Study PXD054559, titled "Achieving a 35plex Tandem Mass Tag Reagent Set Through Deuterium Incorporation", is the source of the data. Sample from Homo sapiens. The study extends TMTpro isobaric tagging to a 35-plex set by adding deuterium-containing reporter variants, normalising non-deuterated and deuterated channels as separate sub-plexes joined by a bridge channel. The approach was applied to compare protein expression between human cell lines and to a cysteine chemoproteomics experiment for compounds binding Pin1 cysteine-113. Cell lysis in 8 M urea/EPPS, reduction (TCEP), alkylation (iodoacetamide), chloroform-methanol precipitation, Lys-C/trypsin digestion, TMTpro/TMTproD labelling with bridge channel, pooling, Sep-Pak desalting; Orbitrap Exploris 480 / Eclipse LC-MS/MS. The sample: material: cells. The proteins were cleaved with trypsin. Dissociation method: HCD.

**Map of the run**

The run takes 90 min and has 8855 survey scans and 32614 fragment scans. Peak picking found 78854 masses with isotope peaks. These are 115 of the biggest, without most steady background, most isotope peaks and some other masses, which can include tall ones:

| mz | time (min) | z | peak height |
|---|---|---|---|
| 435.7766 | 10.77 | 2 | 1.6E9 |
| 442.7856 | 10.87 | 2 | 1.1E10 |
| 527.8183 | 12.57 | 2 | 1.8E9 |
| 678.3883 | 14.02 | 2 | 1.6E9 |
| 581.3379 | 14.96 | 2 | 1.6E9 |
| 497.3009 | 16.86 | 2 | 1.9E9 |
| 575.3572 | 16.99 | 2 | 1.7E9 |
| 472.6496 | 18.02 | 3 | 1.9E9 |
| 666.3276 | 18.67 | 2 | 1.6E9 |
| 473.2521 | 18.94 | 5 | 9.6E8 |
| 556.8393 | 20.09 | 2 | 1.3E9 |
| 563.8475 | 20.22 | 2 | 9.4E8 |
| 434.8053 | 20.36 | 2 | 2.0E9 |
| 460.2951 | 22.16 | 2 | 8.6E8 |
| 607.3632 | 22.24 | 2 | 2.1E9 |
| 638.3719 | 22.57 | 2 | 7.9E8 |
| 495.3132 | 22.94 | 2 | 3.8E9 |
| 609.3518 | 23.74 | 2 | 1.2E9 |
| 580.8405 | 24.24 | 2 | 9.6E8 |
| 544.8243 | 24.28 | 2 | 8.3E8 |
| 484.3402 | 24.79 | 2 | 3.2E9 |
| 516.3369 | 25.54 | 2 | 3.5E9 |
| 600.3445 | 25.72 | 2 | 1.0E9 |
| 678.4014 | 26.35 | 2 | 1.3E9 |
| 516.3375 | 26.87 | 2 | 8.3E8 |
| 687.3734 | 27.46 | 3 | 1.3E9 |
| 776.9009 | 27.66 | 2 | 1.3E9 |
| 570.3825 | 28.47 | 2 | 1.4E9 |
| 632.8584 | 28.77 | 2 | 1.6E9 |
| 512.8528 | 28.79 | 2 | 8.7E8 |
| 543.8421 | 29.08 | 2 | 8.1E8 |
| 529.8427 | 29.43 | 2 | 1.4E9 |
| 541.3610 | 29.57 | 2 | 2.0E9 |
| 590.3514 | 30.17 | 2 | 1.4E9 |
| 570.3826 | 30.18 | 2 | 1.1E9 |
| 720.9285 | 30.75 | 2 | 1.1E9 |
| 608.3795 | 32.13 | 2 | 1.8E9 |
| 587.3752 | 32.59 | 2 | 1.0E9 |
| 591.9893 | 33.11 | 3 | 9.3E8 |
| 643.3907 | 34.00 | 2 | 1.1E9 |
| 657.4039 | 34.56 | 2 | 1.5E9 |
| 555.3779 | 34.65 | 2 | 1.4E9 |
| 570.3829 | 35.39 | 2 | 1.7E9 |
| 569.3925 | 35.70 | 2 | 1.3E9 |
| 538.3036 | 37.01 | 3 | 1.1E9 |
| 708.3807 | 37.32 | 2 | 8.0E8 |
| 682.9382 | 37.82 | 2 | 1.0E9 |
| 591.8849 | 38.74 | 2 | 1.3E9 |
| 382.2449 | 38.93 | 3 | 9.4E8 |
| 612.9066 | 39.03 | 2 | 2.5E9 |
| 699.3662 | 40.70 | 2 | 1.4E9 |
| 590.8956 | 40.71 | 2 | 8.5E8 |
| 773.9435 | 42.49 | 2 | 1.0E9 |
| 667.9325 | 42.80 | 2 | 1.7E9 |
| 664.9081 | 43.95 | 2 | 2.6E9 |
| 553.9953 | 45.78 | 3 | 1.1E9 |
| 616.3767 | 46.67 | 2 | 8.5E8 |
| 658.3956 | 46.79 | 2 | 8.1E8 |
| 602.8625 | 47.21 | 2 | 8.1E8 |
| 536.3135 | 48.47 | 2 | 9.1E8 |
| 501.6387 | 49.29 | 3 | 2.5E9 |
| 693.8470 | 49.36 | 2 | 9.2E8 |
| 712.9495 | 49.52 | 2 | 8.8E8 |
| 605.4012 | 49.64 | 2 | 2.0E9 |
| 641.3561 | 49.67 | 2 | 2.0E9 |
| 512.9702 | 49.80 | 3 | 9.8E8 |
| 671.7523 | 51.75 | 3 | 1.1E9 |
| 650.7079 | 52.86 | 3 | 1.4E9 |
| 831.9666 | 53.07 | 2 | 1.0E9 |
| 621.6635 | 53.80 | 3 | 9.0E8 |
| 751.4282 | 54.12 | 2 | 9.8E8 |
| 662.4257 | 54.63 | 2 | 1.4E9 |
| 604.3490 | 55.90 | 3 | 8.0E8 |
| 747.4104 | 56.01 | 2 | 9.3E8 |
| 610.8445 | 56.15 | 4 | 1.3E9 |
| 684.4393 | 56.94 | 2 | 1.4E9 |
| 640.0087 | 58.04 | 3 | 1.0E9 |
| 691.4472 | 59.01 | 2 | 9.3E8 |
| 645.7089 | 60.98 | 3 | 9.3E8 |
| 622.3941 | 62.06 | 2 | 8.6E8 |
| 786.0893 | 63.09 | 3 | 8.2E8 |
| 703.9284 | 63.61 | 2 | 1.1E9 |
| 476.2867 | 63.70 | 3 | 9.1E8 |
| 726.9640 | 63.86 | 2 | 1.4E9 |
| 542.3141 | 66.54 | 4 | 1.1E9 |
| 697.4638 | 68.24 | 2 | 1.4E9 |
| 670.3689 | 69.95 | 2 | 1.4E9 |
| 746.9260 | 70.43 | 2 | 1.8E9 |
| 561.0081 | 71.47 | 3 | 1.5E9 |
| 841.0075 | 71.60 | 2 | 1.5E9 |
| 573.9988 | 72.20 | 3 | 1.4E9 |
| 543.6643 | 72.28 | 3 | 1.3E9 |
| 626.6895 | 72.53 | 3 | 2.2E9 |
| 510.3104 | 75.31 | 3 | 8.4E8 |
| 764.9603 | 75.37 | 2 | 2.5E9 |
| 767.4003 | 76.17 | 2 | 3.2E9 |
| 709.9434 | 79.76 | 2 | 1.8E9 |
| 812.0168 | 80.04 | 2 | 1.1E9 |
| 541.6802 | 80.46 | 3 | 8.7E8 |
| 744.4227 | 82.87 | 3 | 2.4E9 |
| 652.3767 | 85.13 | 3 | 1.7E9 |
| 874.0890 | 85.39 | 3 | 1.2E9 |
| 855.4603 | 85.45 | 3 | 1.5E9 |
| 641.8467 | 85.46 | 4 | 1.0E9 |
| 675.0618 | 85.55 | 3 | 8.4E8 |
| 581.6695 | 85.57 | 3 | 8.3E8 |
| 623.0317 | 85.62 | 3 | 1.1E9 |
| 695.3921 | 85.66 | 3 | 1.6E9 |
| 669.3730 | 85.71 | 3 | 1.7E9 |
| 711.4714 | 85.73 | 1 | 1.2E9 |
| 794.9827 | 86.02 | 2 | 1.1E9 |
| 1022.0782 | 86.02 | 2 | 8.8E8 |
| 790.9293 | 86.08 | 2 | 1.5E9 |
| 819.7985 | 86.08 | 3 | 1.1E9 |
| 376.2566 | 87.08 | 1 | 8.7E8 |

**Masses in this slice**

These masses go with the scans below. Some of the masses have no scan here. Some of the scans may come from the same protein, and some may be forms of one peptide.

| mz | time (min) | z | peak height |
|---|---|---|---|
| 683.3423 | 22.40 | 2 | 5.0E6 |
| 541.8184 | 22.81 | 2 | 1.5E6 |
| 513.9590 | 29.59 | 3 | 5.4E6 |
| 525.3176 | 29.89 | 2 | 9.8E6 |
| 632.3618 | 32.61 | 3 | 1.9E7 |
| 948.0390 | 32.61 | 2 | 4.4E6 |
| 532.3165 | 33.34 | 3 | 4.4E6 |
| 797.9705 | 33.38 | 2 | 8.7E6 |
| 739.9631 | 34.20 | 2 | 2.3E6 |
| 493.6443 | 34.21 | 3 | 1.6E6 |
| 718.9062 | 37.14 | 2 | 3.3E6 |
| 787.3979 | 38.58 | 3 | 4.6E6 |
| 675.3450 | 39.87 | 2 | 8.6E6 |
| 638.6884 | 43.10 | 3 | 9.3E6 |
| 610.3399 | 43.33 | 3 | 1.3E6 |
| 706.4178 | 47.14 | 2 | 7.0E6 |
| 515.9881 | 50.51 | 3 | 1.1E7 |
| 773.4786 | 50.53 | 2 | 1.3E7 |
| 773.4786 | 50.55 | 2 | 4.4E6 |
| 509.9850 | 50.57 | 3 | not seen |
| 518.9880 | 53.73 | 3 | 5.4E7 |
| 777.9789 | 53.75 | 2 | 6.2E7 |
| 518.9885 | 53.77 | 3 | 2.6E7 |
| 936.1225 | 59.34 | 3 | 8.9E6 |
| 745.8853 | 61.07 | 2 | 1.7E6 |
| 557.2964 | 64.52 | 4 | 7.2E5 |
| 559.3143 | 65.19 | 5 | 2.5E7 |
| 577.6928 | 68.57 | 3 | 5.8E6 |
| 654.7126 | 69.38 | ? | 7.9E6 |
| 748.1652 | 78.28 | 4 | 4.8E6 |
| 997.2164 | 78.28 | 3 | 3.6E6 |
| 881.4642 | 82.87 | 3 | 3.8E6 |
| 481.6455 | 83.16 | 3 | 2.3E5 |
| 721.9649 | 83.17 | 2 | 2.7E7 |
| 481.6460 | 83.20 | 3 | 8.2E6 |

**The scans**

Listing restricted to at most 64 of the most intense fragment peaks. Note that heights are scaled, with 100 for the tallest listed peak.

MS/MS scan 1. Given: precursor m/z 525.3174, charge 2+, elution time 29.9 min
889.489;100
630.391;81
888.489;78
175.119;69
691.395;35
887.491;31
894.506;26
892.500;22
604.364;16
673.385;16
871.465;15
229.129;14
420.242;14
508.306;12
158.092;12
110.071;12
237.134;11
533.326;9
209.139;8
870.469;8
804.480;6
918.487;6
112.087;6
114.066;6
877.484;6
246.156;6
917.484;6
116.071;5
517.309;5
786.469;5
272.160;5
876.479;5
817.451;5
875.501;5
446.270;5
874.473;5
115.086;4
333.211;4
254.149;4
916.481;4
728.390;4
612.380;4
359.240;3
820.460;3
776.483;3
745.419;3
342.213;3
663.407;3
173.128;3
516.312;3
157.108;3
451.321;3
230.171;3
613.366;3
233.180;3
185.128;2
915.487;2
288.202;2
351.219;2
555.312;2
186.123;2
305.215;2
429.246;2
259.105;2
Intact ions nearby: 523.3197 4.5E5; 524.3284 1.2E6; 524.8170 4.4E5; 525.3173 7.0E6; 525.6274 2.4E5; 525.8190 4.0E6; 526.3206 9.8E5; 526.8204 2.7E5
Ranked matches:
* [TMTpro]-DLASIAR, 99%
Protein: Thrombospondin-1 (THBS1, P07996)
Peak assignments:
| m/z | ion |
|---|---|
| 112.087 | Imm-R-NH3 |
| 157.108 | y1-H2O |
| 158.092 | y1-NH3 |
| 175.119 | y1 |
| 185.128 | int(LA) |
| 229.129 | y2-NH3 |
| 246.156 | y2 |
| 254.149 | int(LAS-H2O) |
| 272.160 | int(LAS) |
| 305.215 | tag ion |
| 342.213 | y3-NH3 |
| 359.240 | y3 |
| 420.242 | b1 |
| 429.246 | y4-NH3 |
| 446.270 | y4 |
| 516.312 | precursor-H2O++ |
| 517.309 | y5 |
| 533.326 | b2 |
| 604.364 | b3 |
| 612.380 | y6-H2O |
| 613.366 | y6-NH3 |
| 630.391 | y6 |
| 673.385 | b4-H2O |
| 691.395 | b4 |
| 776.483 | a5 |
| 786.469 | b5-H2O |
| 804.480 | b5 |

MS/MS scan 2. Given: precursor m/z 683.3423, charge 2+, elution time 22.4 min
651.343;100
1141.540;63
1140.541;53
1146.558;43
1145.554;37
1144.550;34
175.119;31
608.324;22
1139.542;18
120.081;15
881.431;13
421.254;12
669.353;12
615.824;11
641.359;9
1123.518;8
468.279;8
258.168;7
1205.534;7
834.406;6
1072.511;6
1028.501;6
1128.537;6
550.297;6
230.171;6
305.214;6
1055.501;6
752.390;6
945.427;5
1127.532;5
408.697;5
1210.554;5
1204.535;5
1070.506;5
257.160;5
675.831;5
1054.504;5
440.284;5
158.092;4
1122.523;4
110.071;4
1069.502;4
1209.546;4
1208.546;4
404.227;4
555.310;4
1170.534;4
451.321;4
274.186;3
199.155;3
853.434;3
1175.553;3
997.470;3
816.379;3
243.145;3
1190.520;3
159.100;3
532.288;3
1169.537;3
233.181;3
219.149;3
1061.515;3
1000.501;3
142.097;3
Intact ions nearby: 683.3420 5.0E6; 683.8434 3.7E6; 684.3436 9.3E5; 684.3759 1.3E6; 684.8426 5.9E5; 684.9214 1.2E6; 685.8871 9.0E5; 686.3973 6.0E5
Ranked matches:
* [TMTpro]-YSNM[Oxidation]EFVR, 99%
Protein: Uncharacterized protein KIAA0930 (KIAA0930, Q6ICG6)
Peak assignments:
| m/z | ion |
|---|---|
| 120.081 | Imm-F |
| 158.092 | y1-NH3 |
| 175.119 | y1 |
| 257.160 | y2-NH3 |
| 274.186 | y2 |
| 305.214 | tag ion |
| 404.227 | y3-NH3 |
| 421.254 | y3 |
| 440.284 | a1 |
| 468.279 | b1 |
| 532.288 | y4-H2O |
| 550.297 | y4 |
| 555.310 | b2 |
| 641.359 | a3 |
| 651.343 | b3-H2O |
| 669.353 | b3 |
| 752.390 | b4-CH4SO |
| 816.379 | b4 |
| 834.406 | y7-CH4SO |
| 881.431 | b5-CH4SO |
| 945.427 | b5 |
| 1028.501 | b6-CH4SO |

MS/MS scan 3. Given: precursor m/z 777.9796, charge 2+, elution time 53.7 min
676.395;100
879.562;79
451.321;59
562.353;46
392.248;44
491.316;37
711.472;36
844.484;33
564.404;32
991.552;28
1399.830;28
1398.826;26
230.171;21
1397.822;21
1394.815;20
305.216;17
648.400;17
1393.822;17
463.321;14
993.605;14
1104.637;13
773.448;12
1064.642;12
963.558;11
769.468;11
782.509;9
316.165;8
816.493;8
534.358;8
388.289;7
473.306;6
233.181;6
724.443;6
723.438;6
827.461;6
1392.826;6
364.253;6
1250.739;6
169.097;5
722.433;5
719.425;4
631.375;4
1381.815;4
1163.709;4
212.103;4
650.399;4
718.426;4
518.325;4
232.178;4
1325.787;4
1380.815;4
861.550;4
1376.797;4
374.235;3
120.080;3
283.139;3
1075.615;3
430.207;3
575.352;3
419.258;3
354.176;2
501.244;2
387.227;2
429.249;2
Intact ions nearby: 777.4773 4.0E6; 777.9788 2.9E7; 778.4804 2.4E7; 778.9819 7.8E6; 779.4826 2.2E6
Ranked matches:
* [TMTpro]-SVANPAFLK[TMTpro], 99%
Protein: Nuclear pore complex protein Nup88 (NUP88, Q99567)
Peak assignments:
| m/z | ion |
|---|---|
| 120.080 | Imm-F |
| 169.097 | int(PA) |
| 212.103 | int(NP) |
| 283.139 | int(ANP) |
| 305.216 | tag ion |
| 316.165 | int(PAF) |
| 354.176 | int(ANPA) |
| 364.253 | a1 |
| 392.248 | b1 |
| 429.249 | int(PAFL) |
| 430.207 | int(NPAF) |
| 451.321 | y1 |
| 463.321 | a2 |
| 473.306 | b2-H2O |
| 491.316 | b2 |
| 534.358 | a3 |
| 562.353 | b3 |
| 564.404 | y2 |
| 648.400 | a4 |
| 676.395 | b4 |
| 711.472 | y3 |
| 769.468 | precursor-NH3++ |
| 773.448 | b5 |
| 782.509 | y4 |
| 816.493 | a6 |
| 827.461 | b6-NH3 |
| 844.484 | b6 |
| 879.562 | y5 |
| 963.558 | a7 |
| 991.552 | b7 |
| 993.605 | y6 |
| 1064.642 | y7 |
| 1104.637 | b8 |
| 1163.709 | y8 |

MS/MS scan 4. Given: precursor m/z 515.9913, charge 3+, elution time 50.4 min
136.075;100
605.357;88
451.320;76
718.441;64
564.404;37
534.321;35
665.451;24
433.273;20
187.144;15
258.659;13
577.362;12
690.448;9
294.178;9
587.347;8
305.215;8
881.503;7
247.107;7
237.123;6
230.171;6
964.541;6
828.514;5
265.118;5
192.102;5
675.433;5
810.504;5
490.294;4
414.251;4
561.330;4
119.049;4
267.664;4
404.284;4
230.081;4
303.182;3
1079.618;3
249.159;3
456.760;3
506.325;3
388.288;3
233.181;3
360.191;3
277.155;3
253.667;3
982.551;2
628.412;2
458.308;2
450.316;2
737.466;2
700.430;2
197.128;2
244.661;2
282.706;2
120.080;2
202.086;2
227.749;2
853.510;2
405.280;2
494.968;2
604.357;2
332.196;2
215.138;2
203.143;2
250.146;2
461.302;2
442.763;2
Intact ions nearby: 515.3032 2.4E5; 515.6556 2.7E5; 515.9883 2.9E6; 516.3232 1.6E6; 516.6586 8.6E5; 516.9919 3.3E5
Ranked matches:
* [TMTpro]-QTALYTLK[TMTpro], 90%
Protein: HEAT repeat-containing protein 1 (HEATR1, Q9H583)
Peak assignments:
| m/z | ion |
|---|---|
| 136.075 | Imm-Y |
| 187.144 | int(TL-CO) |
| 197.128 | int(TL-H2O) |
| 215.138 | int(TL) |
| 237.123 | int(YT-CO) |
| 247.107 | int(YT-H2O) |
| 249.159 | int(LY-CO) |
| 265.118 | int(YT) |
| 277.155 | int(LY) |
| 282.706 | y2++ |
| 305.215 | tag ion |
| 405.280 | a1 |
| 433.273 | b1 |
| 451.320 | y1 |
| 506.325 | a2 |
| 534.321 | b2 |
| 564.404 | y2 |
| 577.362 | a3 |
| 587.347 | b3-H2O |
| 605.357 | b3 |
| 665.451 | y3 |
| 690.448 | a4 |
| 700.430 | b4-H2O |
| 718.441 | b4 |
| 810.504 | y4-H2O |
| 828.514 | y4 |
| 853.510 | a5 |
| 881.503 | b5 |
| 964.541 | b6-H2O |
| 982.551 | b6 |

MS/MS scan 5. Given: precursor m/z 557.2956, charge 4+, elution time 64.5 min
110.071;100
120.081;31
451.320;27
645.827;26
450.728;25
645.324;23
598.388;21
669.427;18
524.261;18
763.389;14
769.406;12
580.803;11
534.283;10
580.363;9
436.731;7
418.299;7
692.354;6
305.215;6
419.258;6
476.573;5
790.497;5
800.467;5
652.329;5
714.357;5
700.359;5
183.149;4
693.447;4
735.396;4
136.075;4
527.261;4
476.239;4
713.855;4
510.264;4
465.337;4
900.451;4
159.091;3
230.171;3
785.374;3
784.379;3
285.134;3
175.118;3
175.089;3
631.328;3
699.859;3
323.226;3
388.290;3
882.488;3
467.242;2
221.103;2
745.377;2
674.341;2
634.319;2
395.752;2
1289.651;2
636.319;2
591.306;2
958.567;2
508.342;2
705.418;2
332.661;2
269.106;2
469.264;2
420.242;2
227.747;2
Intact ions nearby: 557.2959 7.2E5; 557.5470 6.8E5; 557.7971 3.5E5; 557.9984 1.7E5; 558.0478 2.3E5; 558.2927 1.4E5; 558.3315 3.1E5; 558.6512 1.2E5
Ranked matches:
* [TMTpro]-NN[Deamidated]GTAHFLEHMAFK[TMTpro], 90%
* [TMTpro]-N[Deamidated]NGTAHFLEHMAFK[TMTpro], 10%
The doubt is over which residue is modified.
Protein: Mitochondrial-processing peptidase subunit beta (PMPCB, O75439)
Peak assignments (top candidate):
| m/z | ion |
|---|---|
| 110.071 | Imm-H |
| 120.081 | Imm-F |
| 269.106 | int(HM) |
| 285.134 | int(HF) |
| 305.215 | tag ion |
| 419.258 | b1 |
| 450.728 | b6++ |
| 451.320 | y1 |
| 469.264 | y5++ |
| 476.239 | b10+++ |
| 476.573 | b10+++ isotope |
| 524.261 | b7++ |
| 527.261 | int(HFLE) |
| 534.283 | b2 |
| 580.803 | b8++ |
| 591.306 | b3 |
| 598.388 | y2 |
| 636.319 | b9-H2O++ |
| 645.324 | b9++ |
| 645.827 | b9++ isotope |
| 669.427 | y3 |
| 674.341 | b4-H2O |
| 692.354 | b4 |
| 713.855 | b10++ |
| 714.357 | b10++ isotope |
| 735.396 | a5 |
| 745.377 | b5-H2O |
| 763.389 | b5 |
| 800.467 | y4 |
| 900.451 | b6 |
| 1289.651 | b9 |

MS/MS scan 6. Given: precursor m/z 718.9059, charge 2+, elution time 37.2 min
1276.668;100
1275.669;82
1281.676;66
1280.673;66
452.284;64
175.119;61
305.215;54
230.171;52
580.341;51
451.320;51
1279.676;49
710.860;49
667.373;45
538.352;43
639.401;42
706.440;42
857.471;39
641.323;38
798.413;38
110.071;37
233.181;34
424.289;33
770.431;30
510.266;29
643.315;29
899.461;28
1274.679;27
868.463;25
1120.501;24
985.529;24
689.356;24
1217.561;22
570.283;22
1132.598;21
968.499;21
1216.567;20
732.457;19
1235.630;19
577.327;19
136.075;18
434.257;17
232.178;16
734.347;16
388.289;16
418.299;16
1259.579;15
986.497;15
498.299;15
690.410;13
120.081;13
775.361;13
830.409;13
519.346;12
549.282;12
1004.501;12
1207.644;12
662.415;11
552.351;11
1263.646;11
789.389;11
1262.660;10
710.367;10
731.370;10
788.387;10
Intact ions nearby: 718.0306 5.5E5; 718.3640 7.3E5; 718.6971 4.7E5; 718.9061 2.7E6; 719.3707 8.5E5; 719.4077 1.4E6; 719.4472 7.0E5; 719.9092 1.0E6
Ranked matches:
* [TMTpro]-FQSMTSK[TMTpro], 99%
Protein: Serine incorporator 3 (SERINC3, Q13530)
Peak assignments:
| m/z | ion |
|---|---|
| 120.081 | Imm-F |
| 305.215 | tag ion |
| 424.289 | a1 |
| 451.320 | y1 |
| 452.284 | b1 |
| 538.352 | y2 |
| 552.351 | a2 |
| 580.341 | b2 |
| 639.401 | y3 |
| 667.373 | b3 |
| 798.413 | b4 |
| 857.471 | y5 |
| 899.461 | b5 |
| 985.529 | y6 |
| 986.497 | b6 |

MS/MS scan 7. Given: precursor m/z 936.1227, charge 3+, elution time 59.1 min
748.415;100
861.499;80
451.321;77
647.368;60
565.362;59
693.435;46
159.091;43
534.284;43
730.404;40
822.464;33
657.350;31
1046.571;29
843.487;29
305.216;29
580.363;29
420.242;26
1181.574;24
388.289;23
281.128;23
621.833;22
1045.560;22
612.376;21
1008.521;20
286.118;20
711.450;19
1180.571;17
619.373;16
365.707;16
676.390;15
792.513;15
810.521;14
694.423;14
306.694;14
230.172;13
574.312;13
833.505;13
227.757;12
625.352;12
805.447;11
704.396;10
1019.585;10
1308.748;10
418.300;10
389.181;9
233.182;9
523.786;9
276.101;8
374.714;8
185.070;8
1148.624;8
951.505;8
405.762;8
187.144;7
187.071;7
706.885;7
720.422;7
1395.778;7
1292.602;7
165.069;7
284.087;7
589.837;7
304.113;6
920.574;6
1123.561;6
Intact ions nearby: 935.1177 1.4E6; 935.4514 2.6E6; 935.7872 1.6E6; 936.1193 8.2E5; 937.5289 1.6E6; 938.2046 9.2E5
Ranked matches: unknown

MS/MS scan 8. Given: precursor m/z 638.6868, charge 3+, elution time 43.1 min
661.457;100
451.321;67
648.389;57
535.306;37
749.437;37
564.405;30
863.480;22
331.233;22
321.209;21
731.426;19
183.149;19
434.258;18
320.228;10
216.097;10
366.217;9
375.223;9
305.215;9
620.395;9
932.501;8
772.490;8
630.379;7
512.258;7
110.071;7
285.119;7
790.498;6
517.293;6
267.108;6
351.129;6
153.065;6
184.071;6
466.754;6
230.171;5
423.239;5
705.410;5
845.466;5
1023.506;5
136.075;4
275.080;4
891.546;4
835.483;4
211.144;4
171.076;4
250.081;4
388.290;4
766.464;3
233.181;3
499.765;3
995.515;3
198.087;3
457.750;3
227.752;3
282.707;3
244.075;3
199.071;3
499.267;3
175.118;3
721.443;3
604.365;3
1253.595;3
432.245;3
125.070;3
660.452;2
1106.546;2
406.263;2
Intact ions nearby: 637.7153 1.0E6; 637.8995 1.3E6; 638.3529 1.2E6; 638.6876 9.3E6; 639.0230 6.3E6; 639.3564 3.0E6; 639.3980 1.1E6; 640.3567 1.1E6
Ranked matches:
* [TMTpro]-ETLTNC[Carbamidomethyl]TEPLK[TMTpro], 99%
Protein: Isoform 2 of Negative elongation factor B (NELFB, Q8WX92-2) (or a close relative)
Peak assignments:
| m/z | ion |
|---|---|
| 183.149 | int(PL-CO) |
| 198.087 | int(TN-H2O) |
| 211.144 | int(PL) |
| 216.097 | int(TN) |
| 275.080 | int(NC[Carbamidomethyl]) |
| 282.707 | y2++ |
| 305.215 | tag ion |
| 331.233 | y3++ |
| 406.263 | a1 |
| 434.258 | b1 |
| 451.321 | y1 |
| 517.293 | b2-H2O |
| 535.306 | b2 |
| 564.405 | y2 |
| 620.395 | a3 |
| 630.379 | b3-H2O |
| 648.389 | b3 |
| 661.457 | y3 |
| 721.443 | a4 |
| 731.426 | b4-H2O |
| 749.437 | b4 |
| 772.490 | y4-H2O |
| 790.498 | y4 |
| 835.483 | a5 |
| 845.466 | b5-H2O |
| 863.480 | b5 |
| 891.546 | y5 |
| 995.515 | a6 |
| 1023.506 | b6 |
| 1106.546 | b7-H2O |
| 1253.595 | b8 |

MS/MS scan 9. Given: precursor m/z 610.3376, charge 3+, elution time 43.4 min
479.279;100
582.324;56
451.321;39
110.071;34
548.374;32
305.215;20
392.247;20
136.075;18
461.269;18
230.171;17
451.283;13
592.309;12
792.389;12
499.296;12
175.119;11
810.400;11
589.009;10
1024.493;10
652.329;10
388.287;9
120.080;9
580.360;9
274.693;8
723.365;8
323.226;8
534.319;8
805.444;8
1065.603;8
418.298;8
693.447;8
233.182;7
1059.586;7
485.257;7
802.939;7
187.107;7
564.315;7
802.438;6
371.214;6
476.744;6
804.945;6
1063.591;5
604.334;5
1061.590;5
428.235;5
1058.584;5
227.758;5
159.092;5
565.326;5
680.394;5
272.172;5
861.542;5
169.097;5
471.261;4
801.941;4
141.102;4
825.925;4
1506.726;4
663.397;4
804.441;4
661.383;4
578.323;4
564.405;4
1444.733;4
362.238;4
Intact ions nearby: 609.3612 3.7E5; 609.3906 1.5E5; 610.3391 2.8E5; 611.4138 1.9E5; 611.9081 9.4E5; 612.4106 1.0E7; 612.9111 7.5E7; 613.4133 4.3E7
Ranked matches:
* [TMTpro]-SMEASVDVSAPK[TMTpro], 99%
Protein: Protein AHNAK2 (AHNAK2, Q8IVF2)
Peak assignments:
| m/z | ion |
|---|---|
| 274.693 | y2++ |
| 305.215 | tag ion |
| 392.247 | b1 |
| 451.321 | y1 |
| 548.374 | y2 |
| 604.334 | precursor-H2O+++ |
| 652.329 | b3 |
| 723.365 | b4 |
| 792.389 | b5-H2O |
| 810.400 | b5 |
| 1024.493 | b7 |

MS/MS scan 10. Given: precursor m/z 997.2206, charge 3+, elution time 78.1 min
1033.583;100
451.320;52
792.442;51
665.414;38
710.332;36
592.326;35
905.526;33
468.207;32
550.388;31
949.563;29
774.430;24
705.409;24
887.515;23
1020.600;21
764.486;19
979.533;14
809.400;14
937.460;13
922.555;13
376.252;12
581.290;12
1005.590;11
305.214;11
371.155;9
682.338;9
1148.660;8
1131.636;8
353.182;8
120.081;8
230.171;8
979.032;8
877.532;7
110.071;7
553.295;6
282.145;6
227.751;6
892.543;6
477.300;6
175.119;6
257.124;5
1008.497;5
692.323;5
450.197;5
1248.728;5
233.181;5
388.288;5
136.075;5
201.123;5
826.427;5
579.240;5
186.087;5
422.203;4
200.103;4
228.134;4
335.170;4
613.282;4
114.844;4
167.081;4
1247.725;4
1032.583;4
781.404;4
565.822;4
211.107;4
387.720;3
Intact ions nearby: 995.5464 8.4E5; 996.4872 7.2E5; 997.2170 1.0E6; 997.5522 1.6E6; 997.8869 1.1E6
Ranked matches:
* [TMTpro]-ATDLSIQPPSADLEVQAGQVDVK[TMTpro], 99%
Protein: Protein AHNAK2 (AHNAK2, Q8IVF2)
Peak assignments:
| m/z | ion |
|---|---|
| 186.087 | int(GQ) |
| 200.103 | int(QA) |
| 201.123 | int(LS) |
| 228.134 | int(VQ) |
| 257.124 | int(QAG) |
| 282.145 | int(PPS) |
| 305.214 | tag ion |
| 353.182 | int(PPSA) |
| 371.155 | int(PSAD) |
| 376.252 | b1 |
| 451.320 | y1 |
| 468.207 | int(PPSAD) |
| 477.300 | b2 |
| 550.388 | y2 |
| 565.822 | y8-H2O++ |
| 581.290 | int(PPSADL) |
| 592.326 | b3 |
| 613.282 | int(PSADLE) |
| 665.414 | y3 |
| 705.409 | b4 |
| 764.486 | y4 |
| 774.430 | b5-H2O |
| 792.442 | b5 |
| 877.532 | a6 |
| 887.515 | b6-H2O |
| 892.543 | y5 |
| 905.526 | b6 |
| 949.563 | y6 |
| 979.032 | y16++ |
| 979.533 | y16++ isotope |
| 1005.590 | a7 |
| 1020.600 | y7 |
| 1033.583 | b7 |
| 1131.636 | y8-NH3 |
| 1148.660 | y8 |
| 1247.725 | y9 |
| 1248.728 | y9 isotope |

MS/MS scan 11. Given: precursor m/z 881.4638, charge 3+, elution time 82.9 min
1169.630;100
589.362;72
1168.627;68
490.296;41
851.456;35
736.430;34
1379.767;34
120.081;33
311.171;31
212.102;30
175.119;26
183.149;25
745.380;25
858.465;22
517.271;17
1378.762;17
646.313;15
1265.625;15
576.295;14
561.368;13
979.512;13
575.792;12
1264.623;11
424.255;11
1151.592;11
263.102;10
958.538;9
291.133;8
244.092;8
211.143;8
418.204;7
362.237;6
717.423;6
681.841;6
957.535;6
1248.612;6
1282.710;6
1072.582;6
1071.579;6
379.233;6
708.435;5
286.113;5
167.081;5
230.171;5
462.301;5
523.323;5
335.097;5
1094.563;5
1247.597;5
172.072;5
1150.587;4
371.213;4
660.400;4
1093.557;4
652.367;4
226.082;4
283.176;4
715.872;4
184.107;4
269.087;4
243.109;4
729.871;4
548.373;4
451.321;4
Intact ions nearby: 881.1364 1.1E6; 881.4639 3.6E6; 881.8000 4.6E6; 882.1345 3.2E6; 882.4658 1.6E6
Ranked matches:
* [TMTpro]-GQVFDQNGNPLPNVIVEVQDR, 99%
Protein: Carboxypeptidase M (CPM, P14384)
Peak assignments:
| m/z | ion |
|---|---|
| 120.081 | Imm-F |
| 172.072 | int(NG) |
| 175.119 | y1 |
| 183.149 | int(PL-CO) |
| 184.107 | int(NP-CO) |
| 211.143 | int(PL) |
| 212.102 | int(NP) |
| 243.109 | int(QN) |
| 244.092 | int(DQ) |
| 263.102 | int(FD) |
| 286.113 | int(NGN) |
| 311.171 | int(PNV) |
| 362.237 | b1 |
| 418.204 | y3 |
| 424.255 | int(LPNV) |
| 462.301 | a2 |
| 490.296 | b2 |
| 517.271 | y4 |
| 523.323 | int(PNVIV) |
| 561.368 | a3 |
| 589.362 | b3 |
| 646.313 | y5 |
| 652.367 | int(PNVIVE) |
| 708.435 | a4 |
| 736.430 | b4 |
| 745.380 | y6 |
| 851.456 | b5 |
| 858.465 | y7 |
| 957.535 | y8 |
| 979.512 | b6 |
| 1071.579 | y9 |
| 1072.582 | y9 isotope |
| 1093.557 | b7 |
| 1094.563 | b7 isotope |
| 1150.587 | b8 |
| 1151.592 | y10-NH3 |
| 1168.627 | y10 |
| 1247.597 | b9-NH3 |
| 1264.623 | b9 |
| 1265.625 | b9 isotope |
| 1378.762 | y12 |

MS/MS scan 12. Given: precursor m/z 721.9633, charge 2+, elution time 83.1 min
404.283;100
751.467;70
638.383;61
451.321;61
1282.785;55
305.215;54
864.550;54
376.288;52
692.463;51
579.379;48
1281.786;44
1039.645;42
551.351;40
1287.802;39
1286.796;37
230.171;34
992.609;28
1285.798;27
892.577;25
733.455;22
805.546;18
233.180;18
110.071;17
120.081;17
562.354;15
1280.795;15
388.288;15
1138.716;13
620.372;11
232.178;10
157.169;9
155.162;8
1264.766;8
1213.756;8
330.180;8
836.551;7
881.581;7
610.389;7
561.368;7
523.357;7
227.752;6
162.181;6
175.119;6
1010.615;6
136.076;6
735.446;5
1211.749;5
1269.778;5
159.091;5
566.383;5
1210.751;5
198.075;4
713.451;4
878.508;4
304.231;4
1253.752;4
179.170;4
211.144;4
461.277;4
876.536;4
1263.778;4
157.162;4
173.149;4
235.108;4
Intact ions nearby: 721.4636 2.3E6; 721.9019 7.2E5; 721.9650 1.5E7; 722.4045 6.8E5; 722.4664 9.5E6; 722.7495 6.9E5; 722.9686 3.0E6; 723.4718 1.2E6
Ranked matches:
* [TMTpro]-VFSLLQK[TMTpro], 99%
Protein: HEAT repeat-containing protein 1 (HEATR1, Q9H583)
Peak assignments:
| m/z | ion |
|---|---|
| 120.081 | Imm-F |
| 235.108 | int(FS) |
| 305.215 | tag ion |
| 376.288 | a1 |
| 404.283 | b1 |
| 451.321 | y1 |
| 461.277 | int(FSLL) |
| 523.357 | a2 |
| 551.351 | b2 |
| 561.368 | y2-H2O |
| 562.354 | y2-NH3 |
| 579.379 | y2 |
| 610.389 | a3 |
| 620.372 | b3-H2O |
| 638.383 | b3 |
| 692.463 | y3 |
| 713.451 | precursor-NH3++ |
| 733.455 | b4-H2O |
| 751.467 | b4 |
| 805.546 | y4 |
| 836.551 | a5 |
| 864.550 | b5 |
| 892.577 | y5 |
| 992.609 | b6 |
| 1039.645 | y6 |

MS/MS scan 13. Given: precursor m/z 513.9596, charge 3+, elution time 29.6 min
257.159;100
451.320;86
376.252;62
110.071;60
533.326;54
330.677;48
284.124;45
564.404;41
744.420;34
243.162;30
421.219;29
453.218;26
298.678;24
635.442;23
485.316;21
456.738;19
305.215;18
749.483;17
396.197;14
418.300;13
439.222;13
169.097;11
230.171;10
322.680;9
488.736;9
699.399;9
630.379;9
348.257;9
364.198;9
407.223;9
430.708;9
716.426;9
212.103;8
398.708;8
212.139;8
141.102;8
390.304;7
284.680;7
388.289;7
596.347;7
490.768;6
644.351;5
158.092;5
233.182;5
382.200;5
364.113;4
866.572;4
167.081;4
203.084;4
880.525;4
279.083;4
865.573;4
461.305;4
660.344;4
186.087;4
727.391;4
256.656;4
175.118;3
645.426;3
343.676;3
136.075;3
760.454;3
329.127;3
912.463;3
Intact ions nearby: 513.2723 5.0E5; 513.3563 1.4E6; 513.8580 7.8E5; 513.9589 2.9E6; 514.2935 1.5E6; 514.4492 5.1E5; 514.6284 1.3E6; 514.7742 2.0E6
Ranked matches:
* [TMTpro]-AHM[Oxidation]MNAIK[TMTpro], 90%
* [TMTpro]-AHMM[Oxidation]NAIK[TMTpro], 10%
The doubt is over which residue is modified.
Protein: Probable rRNA-processing protein EBP2 (EBNA1BP2, Q99848)
Peak assignments (top candidate):
| m/z | ion |
|---|---|
| 110.071 | Imm-H |
| 158.092 | int(NA-CO) |
| 186.087 | int(NA) |
| 257.159 | b2++ |
| 279.083 | int(M[Oxidation]M) |
| 305.215 | tag ion |
| 330.677 | b3++ |
| 348.257 | a1 |
| 376.252 | b1 |
| 396.197 | b4++ |
| 451.320 | y1 |
| 453.218 | b5++ |
| 485.316 | a2 |
| 488.736 | b6++ |
| 564.404 | y2 |
| 596.347 | b3-CH4SO |
| 635.442 | y3 |
| 660.344 | b3 |
| 727.391 | b4-CH4SO |
| 749.483 | y4 |
| 880.525 | y5 |
| 912.463 | b6-CH4SO |

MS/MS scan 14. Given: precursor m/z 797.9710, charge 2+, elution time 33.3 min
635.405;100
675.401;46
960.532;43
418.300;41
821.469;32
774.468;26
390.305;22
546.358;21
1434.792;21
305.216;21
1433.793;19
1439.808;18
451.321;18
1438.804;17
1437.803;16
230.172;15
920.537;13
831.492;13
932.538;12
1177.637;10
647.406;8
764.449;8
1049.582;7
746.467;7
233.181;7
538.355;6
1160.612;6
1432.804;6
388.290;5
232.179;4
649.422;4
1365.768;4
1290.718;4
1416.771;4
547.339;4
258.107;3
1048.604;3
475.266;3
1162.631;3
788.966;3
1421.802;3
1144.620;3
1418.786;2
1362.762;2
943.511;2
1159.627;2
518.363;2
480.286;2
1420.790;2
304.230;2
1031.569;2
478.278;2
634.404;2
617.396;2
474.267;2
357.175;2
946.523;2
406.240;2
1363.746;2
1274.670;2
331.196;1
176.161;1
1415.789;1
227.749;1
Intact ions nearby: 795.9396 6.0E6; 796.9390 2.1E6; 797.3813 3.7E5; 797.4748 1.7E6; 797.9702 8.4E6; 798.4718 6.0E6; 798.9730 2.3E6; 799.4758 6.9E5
Ranked matches:
* [TMTpro]-IQEVGEPSK[TMTpro], 99%
Protein: Translocation protein SEC62 (SEC62, Q99442)
Peak assignments:
| m/z | ion |
|---|---|
| 258.107 | int(QE) |
| 305.216 | tag ion |
| 357.175 | int(QEV) |
| 390.305 | a1 |
| 418.300 | b1 |
| 451.321 | y1 |
| 518.363 | a2 |
| 538.355 | y2 |
| 546.358 | b2 |
| 617.396 | y3-H2O |
| 635.405 | y3 |
| 647.406 | a3 |
| 675.401 | b3 |
| 764.449 | y4 |
| 774.468 | b4 |
| 788.966 | precursor-H2O++ |
| 821.469 | y5 |
| 831.492 | b5 |
| 920.537 | y6 |
| 932.538 | a6 |
| 943.511 | b6-NH3 |
| 960.532 | b6 |
| 1031.569 | y7-H2O |
| 1049.582 | y7 |
| 1144.620 | b8 |
| 1159.627 | y8-H2O |
| 1160.612 | y8-NH3 |
| 1177.637 | y8 |

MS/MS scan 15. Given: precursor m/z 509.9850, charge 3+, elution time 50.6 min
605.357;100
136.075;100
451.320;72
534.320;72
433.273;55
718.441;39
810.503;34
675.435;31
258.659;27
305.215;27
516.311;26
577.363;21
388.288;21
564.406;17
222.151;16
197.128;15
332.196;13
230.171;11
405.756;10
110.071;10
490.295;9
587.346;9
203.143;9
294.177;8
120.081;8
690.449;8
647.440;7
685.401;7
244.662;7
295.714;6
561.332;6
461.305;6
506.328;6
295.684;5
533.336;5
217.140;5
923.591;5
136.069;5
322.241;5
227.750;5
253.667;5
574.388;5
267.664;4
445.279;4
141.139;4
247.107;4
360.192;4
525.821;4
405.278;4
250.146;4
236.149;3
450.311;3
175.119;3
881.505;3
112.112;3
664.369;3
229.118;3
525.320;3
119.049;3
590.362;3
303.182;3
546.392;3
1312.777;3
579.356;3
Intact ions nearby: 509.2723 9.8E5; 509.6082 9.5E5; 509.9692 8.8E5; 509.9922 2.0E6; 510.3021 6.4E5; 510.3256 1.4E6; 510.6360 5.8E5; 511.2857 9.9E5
Relative to scan 4, the neutral mass is about 18.02 Da lighter. Shared peaks include that scan's b1, b2, b3, b4, b5, y1 and y2. Shifted by that mass: scan 4's y3 to 647.440, y4 to 810.503.
Ranked matches:
* [TMTpro]-QTALYT[Dehydrated]LK[TMTpro], 90%
Protein: HEAT repeat-containing protein 1 (HEATR1, Q9H583)
Peak assignments:
| m/z | ion |
|---|---|
| 136.075 | Imm-Y |
| 197.128 | int(T[Dehydrated]L) |
| 247.107 | int(YT[Dehydrated]) |
| 305.215 | tag ion |
| 360.192 | int(LYT[Dehydrated]) |
| 405.278 | a1 |
| 405.756 | y4++ |
| 433.273 | b1 |
| 451.320 | y1 |
| 506.328 | a2 |
| 516.311 | b2-H2O |
| 534.320 | b2 |
| 546.392 | y2-H2O |
| 564.406 | y2 |
| 577.363 | a3 |
| 587.346 | b3-H2O |
| 605.357 | b3 |
| 647.440 | y3 |
| 690.449 | a4 |
| 718.441 | b4 |
| 810.503 | y4 |
| 881.505 | b5 |
| 923.591 | y5 |

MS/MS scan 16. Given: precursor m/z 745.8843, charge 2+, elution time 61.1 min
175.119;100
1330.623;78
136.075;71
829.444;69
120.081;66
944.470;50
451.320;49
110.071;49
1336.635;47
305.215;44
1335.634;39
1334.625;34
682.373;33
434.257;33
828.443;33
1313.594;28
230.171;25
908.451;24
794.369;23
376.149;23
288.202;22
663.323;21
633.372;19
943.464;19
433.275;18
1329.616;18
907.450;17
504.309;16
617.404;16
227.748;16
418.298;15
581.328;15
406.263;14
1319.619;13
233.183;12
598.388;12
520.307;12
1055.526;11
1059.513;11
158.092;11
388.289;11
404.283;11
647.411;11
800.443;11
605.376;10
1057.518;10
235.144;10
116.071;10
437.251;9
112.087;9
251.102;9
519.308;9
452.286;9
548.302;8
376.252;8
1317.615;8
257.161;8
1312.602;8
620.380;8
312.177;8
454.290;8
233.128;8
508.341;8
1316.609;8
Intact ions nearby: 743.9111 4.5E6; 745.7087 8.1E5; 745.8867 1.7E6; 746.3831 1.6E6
Ranked matches:
* [TMTpro]-QDDMLFYVR, 99%
Protein: Uncharacterized protein KIAA0930 (KIAA0930, Q6ICG6)
Peak assignments:
| m/z | ion |
|---|---|
| 112.087 | Imm-R-NH3 |
| 120.081 | Imm-F |
| 136.075 | Imm-Y |
| 158.092 | y1-NH3 |
| 175.119 | y1 |
| 257.161 | y2-NH3 |
| 305.215 | tag ion |
| 433.275 | b1 |
| 437.251 | y3 |
| 520.307 | a2 |
| 548.302 | b2 |
| 663.323 | b3 |
| 794.369 | b4 |
| 828.443 | y6 |
| 907.450 | b5 |
| 943.464 | y7 |

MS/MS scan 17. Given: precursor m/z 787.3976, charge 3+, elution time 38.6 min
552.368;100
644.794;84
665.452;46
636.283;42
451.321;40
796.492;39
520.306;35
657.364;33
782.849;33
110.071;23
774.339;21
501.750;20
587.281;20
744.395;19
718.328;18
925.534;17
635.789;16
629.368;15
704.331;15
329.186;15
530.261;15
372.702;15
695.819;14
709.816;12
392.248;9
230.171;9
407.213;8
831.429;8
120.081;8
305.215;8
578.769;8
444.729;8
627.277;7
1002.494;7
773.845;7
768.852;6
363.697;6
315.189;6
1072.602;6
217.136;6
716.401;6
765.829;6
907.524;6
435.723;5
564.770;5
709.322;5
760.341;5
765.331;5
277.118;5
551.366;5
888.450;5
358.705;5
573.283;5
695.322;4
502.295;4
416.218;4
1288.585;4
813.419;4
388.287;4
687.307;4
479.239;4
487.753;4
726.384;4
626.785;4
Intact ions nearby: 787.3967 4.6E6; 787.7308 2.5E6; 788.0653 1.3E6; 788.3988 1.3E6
Ranked matches:
* [TMTpro]-SQHSSGNGNDFEMITK[TMTpro], 99%
Protein: Translocation protein SEC62 (SEC62, Q99442)
Peak assignments:
| m/z | ion |
|---|---|
| 110.071 | Imm-H |
| 120.081 | Imm-F |
| 277.118 | int(FE) |
| 305.215 | tag ion |
| 329.186 | b3++ |
| 363.697 | b4-H2O++ |
| 372.702 | b4++ |
| 392.248 | b1 |
| 407.213 | b5-H2O++ |
| 416.218 | b5++ |
| 435.723 | b6-H2O++ |
| 444.729 | b6++ |
| 451.321 | y1 |
| 501.750 | b7++ |
| 502.295 | b2-H2O |
| 520.306 | b2 |
| 530.261 | b8++ |
| 552.368 | y2 |
| 578.769 | b9-NH3++ |
| 587.281 | b9++ |
| 629.368 | a3 |
| 635.789 | b10-H2O++ |
| 636.283 | b10-NH3++ |
| 644.794 | b10++ |
| 657.364 | b3 |
| 665.452 | y3 |
| 709.322 | b11-H2O++ |
| 709.816 | b11-NH3++ |
| 716.401 | a4 |
| 718.328 | b11++ |
| 726.384 | b4-H2O |
| 744.395 | b4 |
| 773.845 | b12-H2O++ |
| 774.339 | b12-NH3++ |
| 782.849 | b12++ |
| 796.492 | y4 |
| 813.419 | b5-H2O |
| 831.429 | b5 |
| 888.450 | b6 |
| 907.524 | y5-H2O |
| 925.534 | y5 |
| 1002.494 | b7 |
| 1072.602 | y6 |
| 1288.585 | b10 |

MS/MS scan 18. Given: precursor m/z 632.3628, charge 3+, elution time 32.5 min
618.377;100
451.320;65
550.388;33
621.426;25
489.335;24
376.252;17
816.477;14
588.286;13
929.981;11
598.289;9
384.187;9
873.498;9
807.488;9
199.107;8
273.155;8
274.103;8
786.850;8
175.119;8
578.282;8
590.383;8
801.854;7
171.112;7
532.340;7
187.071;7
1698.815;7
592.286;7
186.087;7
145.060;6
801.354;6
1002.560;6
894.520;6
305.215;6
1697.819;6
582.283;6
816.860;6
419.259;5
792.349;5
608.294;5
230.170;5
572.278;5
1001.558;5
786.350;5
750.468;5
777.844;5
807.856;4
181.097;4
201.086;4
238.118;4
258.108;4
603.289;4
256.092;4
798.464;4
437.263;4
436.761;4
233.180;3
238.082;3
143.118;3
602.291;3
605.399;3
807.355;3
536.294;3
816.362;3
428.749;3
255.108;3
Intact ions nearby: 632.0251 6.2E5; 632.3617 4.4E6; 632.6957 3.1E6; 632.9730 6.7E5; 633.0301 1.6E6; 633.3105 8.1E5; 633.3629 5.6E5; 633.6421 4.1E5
Ranked matches:
* [TMTpro]-ALEPTGQSGEAVK[TMTpro], 99%
Protein: Isoform 2 of Negative elongation factor B (NELFB, Q8WX92-2) (or a close relative)
Peak assignments:
| m/z | ion |
|---|---|
| 143.118 | int(AV-CO) |
| 145.060 | int(SG) |
| 171.112 | int(AV) |
| 181.097 | int(PT-H2O) |
| 186.087 | int(GQ) |
| 187.071 | int(GE) |
| 199.107 | int(PT) |
| 201.086 | int(EA) |
| 256.092 | int(SGE-H2O) |
| 258.108 | int(GEA) |
| 274.103 | int(SGE) |
| 305.215 | tag ion |
| 376.252 | b1 |
| 384.187 | int(PTGQ) |
| 451.320 | y1 |
| 489.335 | b2 |
| 550.388 | y2 |
| 590.383 | a3 |
| 618.377 | b3 |
| 621.426 | y3 |
| 750.468 | y4 |
| 798.464 | b5-H2O |
| 807.488 | y5 |
| 816.477 | b5 |
| 873.498 | b6 |
| 894.520 | y6 |
| 1001.558 | b7 |

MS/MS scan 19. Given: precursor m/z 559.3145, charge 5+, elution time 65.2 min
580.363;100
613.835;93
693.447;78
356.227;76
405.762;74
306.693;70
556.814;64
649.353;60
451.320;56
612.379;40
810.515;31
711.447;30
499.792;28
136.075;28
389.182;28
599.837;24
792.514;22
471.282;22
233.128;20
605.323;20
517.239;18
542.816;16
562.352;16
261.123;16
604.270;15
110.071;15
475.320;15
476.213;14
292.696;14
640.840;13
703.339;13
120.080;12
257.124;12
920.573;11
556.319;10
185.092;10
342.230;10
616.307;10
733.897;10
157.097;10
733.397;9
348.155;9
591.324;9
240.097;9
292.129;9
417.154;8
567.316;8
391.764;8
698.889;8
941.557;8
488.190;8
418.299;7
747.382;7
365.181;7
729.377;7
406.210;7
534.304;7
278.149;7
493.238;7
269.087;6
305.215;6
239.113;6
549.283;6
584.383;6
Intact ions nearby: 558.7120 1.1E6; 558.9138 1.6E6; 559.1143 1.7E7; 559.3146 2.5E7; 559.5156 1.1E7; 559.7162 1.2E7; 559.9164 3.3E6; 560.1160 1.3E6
Ranked matches:
* [TMTpro]-LGHVVMGNNAVSPYQQVIEK[TMTpro] picked at isotope +1, 99%
Protein: Eukaryotic translation initiation factor 3 subunit E (EIF3E, P60228)
Peak assignments:
| m/z | ion |
|---|---|
| 110.071 | Imm-H |
| 136.075 | Imm-Y |
| 157.097 | int(SP-CO) |
| 185.092 | int(SP) |
| 233.128 | int(PY-CO) |
| 257.124 | int(QQ) |
| 261.123 | int(PY) |
| 292.129 | int(YQ) |
| 305.215 | tag ion |
| 306.693 | b3++ |
| 348.155 | int(SPY) |
| 356.227 | b4++ |
| 389.182 | int(PYQ) |
| 405.762 | b5++ |
| 417.154 | int(MGNN) |
| 418.299 | b1 |
| 451.320 | y1 |
| 471.282 | b6++ |
| 475.320 | b2 |
| 476.213 | int(SPYQ) |
| 499.792 | b7++ |
| 517.239 | int(PYQQ) |
| 556.814 | b8++ |
| 562.352 | y2-H2O |
| 580.363 | y2 |
| 584.383 | a3 |
| 605.323 | b9-NH3++ |
| 612.379 | b3 |
| 613.835 | b9++ |
| 616.307 | int(PYQQV) |
| 640.840 | b10-NH3++ |
| 649.353 | b10++ |
| 693.447 | y3 |
| 698.889 | b11++ |
| 711.447 | b4 |
| 733.397 | b12-H2O++ |
| 733.897 | b12-NH3++ |
| 792.514 | y4 |
| 810.515 | b5 |
| 920.573 | y5 |
| 941.557 | b6 |

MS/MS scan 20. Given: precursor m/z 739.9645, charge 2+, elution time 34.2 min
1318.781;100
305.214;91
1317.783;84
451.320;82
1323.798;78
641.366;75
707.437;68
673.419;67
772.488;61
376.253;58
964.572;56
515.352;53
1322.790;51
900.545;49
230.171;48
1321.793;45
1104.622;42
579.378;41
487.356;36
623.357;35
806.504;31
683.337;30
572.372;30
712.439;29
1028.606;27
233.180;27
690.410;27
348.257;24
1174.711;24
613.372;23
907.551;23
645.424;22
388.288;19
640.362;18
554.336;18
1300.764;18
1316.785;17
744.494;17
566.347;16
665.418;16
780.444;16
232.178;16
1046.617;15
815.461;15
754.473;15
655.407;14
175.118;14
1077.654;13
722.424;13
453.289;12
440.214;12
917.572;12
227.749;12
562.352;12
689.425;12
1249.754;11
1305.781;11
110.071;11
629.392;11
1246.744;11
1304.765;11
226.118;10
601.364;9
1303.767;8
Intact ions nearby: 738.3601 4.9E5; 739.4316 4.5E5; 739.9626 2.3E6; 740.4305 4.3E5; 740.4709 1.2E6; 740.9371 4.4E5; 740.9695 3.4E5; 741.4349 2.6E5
Ranked matches:
* [TMTpro]-PLGTVQQK[TMTpro], 99%
Protein: HEAT repeat-containing protein 1 (HEATR1, Q9H583)
Peak assignments:
| m/z | ion |
|---|---|
| 305.214 | tag ion |
| 451.320 | y1 |
| 487.356 | a2 |
| 515.352 | b2 |
| 562.352 | y2-NH3 |
| 572.372 | b3 |
| 579.378 | y2 |
| 645.424 | a4 |
| 655.407 | b4-H2O |
| 673.419 | b4 |
| 689.425 | y3-H2O |
| 690.410 | y3-NH3 |
| 707.437 | y3 |
| 744.494 | a5 |
| 754.473 | b5-H2O |
| 772.488 | b5 |
| 806.504 | y4 |
| 900.545 | b6 |
| 907.551 | y5 |
| 964.572 | y6 |
| 1028.606 | b7 |
| 1077.654 | y7 |

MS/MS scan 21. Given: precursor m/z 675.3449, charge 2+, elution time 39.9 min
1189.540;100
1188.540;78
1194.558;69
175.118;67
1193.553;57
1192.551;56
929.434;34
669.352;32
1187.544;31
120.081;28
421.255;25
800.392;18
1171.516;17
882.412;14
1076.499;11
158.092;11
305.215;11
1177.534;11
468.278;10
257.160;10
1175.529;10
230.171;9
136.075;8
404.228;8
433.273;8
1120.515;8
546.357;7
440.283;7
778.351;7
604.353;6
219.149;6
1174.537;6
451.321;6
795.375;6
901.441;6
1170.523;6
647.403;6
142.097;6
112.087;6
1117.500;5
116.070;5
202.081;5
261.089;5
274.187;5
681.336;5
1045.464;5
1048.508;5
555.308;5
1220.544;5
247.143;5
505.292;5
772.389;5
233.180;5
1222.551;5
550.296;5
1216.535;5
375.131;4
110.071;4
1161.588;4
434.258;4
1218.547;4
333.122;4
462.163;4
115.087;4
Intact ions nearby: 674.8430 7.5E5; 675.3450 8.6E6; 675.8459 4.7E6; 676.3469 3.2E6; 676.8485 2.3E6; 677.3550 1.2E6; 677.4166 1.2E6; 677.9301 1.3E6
Compared with scan 2, the neutral mass is about 15.99 Da lighter. The peaks in common include that scan's b1, b2, b3, y1, y2, y3 and y4. Shifted by that mass: scan 2's b4 to 800.392, b5 to 929.434.
Ranked matches:
* [TMTpro]-YSNMEFVR, 99%
Protein: Uncharacterized protein KIAA0930 (KIAA0930, Q6ICG6)
Peak assignments:
| m/z | ion |
|---|---|
| 112.087 | Imm-R-NH3 |
| 120.081 | Imm-F |
| 136.075 | Imm-Y |
| 158.092 | y1-NH3 |
| 175.118 | y1 |
| 257.160 | y2-NH3 |
| 274.187 | y2 |
| 305.215 | tag ion |
| 333.122 | int(SNM) |
| 375.131 | int(NME) |
| 404.228 | y3-NH3 |
| 421.255 | y3 |
| 440.283 | a1 |
| 462.163 | int(SNME) |
| 468.278 | b1 |
| 550.296 | y4 |
| 555.308 | b2 |
| 669.352 | b3 |
| 681.336 | y5 |
| 778.351 | y6-NH3 |
| 795.375 | y6 |
| 800.392 | b4 |
| 882.412 | y7 |
| 901.441 | a5 |
| 929.434 | b5 |
| 1048.508 | a6 |
| 1076.499 | b6 |

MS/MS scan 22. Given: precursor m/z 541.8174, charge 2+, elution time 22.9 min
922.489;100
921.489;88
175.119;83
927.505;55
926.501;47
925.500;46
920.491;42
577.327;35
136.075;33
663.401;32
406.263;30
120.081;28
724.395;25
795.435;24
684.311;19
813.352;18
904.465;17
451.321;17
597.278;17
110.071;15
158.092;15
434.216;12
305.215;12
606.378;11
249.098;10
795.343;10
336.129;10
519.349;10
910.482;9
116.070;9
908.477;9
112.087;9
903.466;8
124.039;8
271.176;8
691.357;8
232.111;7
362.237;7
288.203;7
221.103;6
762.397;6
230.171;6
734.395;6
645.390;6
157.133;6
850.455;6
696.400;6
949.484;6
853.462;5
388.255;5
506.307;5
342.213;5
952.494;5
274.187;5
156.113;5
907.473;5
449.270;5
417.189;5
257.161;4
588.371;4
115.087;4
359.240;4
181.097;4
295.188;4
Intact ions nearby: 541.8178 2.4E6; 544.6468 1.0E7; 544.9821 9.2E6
Ranked matches:
* [TMTpro]-GSQFAIR, 99%
Protein: Mitochondrial import receptor subunit TOM7 homolog (TOMM7, Q9P0U1)
Peak assignments:
| m/z | ion |
|---|---|
| 112.087 | Imm-R-NH3 |
| 120.081 | Imm-F |
| 158.092 | y1-NH3 |
| 175.119 | y1 |
| 271.176 | y2-NH3 |
| 288.203 | y2 |
| 305.215 | tag ion |
| 342.213 | y3-NH3 |
| 359.240 | y3 |
| 362.237 | b1 |
| 449.270 | b2 |
| 506.307 | y4 |
| 577.327 | b3 |
| 696.400 | a4 |
| 724.395 | b4 |
| 795.435 | b5 |

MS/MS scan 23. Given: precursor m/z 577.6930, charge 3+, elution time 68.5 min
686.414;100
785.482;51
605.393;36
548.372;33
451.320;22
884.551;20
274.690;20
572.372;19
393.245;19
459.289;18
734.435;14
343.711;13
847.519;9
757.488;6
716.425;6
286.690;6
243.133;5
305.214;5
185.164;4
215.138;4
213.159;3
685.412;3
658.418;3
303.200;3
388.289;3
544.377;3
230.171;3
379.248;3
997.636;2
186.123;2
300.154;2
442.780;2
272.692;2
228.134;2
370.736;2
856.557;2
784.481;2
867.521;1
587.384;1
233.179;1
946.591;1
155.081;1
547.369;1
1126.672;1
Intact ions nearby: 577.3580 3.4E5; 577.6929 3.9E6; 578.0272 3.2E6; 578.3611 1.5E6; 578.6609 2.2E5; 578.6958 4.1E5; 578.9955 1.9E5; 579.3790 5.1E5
Ranked matches:
* [TMTpro]-PGLNVVLEGPK[TMTpro], 99%
Protein: Probable rRNA-processing protein EBP2 (EBNA1BP2, Q99848)
Peak assignments:
| m/z | ion |
|---|---|
| 155.081 | int(GP) |
| 185.164 | int(VL-CO) |
| 213.159 | int(VL) |
| 215.138 | int(LE-CO) |
| 228.134 | int(LN) |
| 243.133 | int(LE) |
| 274.690 | y2++ |
| 300.154 | int(LEG) |
| 303.200 | y3++ |
| 305.214 | tag ion |
| 451.320 | y1 |
| 459.289 | b2 |
| 544.377 | a3 |
| 548.372 | y2 |
| 572.372 | b3 |
| 587.384 | y3-H2O |
| 605.393 | y3 |
| 658.418 | a4 |
| 686.414 | b4 |
| 716.425 | y4-H2O |
| 734.435 | y4 |
| 757.488 | a5 |
| 785.482 | b5 |
| 847.519 | y5 |
| 856.557 | a6 |
| 867.521 | b6-NH3 |
| 884.551 | b6 |
| 946.591 | y6 |
| 997.636 | b7 |
| 1126.672 | b8 |

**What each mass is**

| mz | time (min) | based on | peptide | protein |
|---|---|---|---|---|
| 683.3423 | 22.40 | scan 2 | [TMTpro]-YSNM[Oxidation]EFVR | KIAA0930 |
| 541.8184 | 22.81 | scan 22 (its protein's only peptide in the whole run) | [TMTpro]-GSQFAIR | TOMM7 (rests on one peptide) |
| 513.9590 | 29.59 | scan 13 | [TMTpro]-AHM[Oxidation]MNAIK[TMTpro] (site uncertain) | EBNA1BP2 |
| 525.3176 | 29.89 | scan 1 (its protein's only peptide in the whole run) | [TMTpro]-DLASIAR | THBS1 (rests on one peptide) |
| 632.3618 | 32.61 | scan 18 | [TMTpro]-ALEPTGQSGEAVK[TMTpro] | NELFB (or a close relative) |
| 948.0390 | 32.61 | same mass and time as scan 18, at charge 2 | [TMTpro]-ALEPTGQSGEAVK[TMTpro] | NELFB (or a close relative) |
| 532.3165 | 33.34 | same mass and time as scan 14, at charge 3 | [TMTpro]-IQEVGEPSK[TMTpro] | SEC62 |
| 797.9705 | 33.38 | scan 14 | [TMTpro]-IQEVGEPSK[TMTpro] | SEC62 |
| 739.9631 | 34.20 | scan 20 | [TMTpro]-PLGTVQQK[TMTpro] | HEATR1 |
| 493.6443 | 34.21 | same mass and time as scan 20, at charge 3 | [TMTpro]-PLGTVQQK[TMTpro] | HEATR1 |
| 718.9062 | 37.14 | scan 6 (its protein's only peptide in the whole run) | [TMTpro]-FQSMTSK[TMTpro] | SERINC3 (rests on one peptide) |
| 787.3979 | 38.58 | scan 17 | [TMTpro]-SQHSSGNGNDFEMITK[TMTpro] | SEC62 |
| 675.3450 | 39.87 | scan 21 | [TMTpro]-YSNMEFVR | KIAA0930 |
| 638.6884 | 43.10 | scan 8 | [TMTpro]-ETLTNC[Carbamidomethyl]TEPLK[TMTpro] | NELFB (or a close relative) |
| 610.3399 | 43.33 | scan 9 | [TMTpro]-SMEASVDVSAPK[TMTpro] | AHNAK2 |
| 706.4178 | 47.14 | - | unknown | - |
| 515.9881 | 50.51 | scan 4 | [TMTpro]-QTALYTLK[TMTpro] | HEATR1 |
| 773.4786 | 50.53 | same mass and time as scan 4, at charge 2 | [TMTpro]-QTALYTLK[TMTpro] | HEATR1 |
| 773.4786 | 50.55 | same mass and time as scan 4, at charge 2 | [TMTpro]-QTALYTLK[TMTpro] | HEATR1 |
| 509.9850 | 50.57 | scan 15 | [TMTpro]-QTALYT[Dehydrated]LK[TMTpro] | HEATR1 |
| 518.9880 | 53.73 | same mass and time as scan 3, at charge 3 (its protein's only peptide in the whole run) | [TMTpro]-SVANPAFLK[TMTpro] | NUP88 (rests on one peptide) |
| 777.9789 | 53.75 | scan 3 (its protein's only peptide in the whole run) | [TMTpro]-SVANPAFLK[TMTpro] | NUP88 (rests on one peptide) |
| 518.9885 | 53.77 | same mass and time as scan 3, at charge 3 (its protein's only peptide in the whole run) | [TMTpro]-SVANPAFLK[TMTpro] | NUP88 (rests on one peptide) |
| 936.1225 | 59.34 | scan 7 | unknown | - |
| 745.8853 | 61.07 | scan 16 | [TMTpro]-QDDMLFYVR | KIAA0930 |
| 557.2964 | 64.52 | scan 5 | [TMTpro]-NN[Deamidated]GTAHFLEHMAFK[TMTpro] (site uncertain) | PMPCB |
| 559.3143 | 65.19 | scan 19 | [TMTpro]-LGHVVMGNNAVSPYQQVIEK[TMTpro] picked at isotope +1 | EIF3E |
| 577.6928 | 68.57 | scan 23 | [TMTpro]-PGLNVVLEGPK[TMTpro] | EBNA1BP2 |
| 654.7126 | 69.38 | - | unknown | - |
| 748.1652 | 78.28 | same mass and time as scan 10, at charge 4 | [TMTpro]-ATDLSIQPPSADLEVQAGQVDVK[TMTpro] | AHNAK2 |
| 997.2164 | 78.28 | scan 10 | [TMTpro]-ATDLSIQPPSADLEVQAGQVDVK[TMTpro] | AHNAK2 |
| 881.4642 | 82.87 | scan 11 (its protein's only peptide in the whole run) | [TMTpro]-GQVFDQNGNPLPNVIVEVQDR | CPM (rests on one peptide) |
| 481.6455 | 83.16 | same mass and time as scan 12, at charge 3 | [TMTpro]-VFSLLQK[TMTpro] | HEATR1 |
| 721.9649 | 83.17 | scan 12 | [TMTpro]-VFSLLQK[TMTpro] | HEATR1 |
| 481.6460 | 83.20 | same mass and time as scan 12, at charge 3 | [TMTpro]-VFSLLQK[TMTpro] | HEATR1 |

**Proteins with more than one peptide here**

- Scans 2, 16 and 21: 2 peptides of Uncharacterized protein KIAA0930 (KIAA0930, Q6ICG6). These scans cover residues 48-56 and 237-244 of its 404 residues.
- Scans 4, 12, 15 and 20: 3 peptides of HEAT repeat-containing protein 1 (HEATR1, Q9H583). These scans cover residues 729-735, 1173-1180 and 1668-1675 of its 2144 residues.
- Scans 8 and 18: 2 peptides of Isoform 2 of Negative elongation factor B (NELFB, Q8WX92-2). These scans cover residues 66-76 and 574-586 of its 628 residues. Each could also come from a close relative.
- Scans 9 and 10: 2 peptides of Protein AHNAK2 (AHNAK2, Q8IVF2). These scans cover residues 693-704 and 878-900 of its 5795 residues.
- Scans 13 and 23: 2 peptides of Probable rRNA-processing protein EBP2 (EBNA1BP2, Q99848). These scans cover residues 34-44 and 193-200 of its 306 residues.
- Scans 14 and 17: 2 peptides of Translocation protein SEC62 (SEC62, Q99442). These scans cover residues 11-19 and 353-368 of its 399 residues.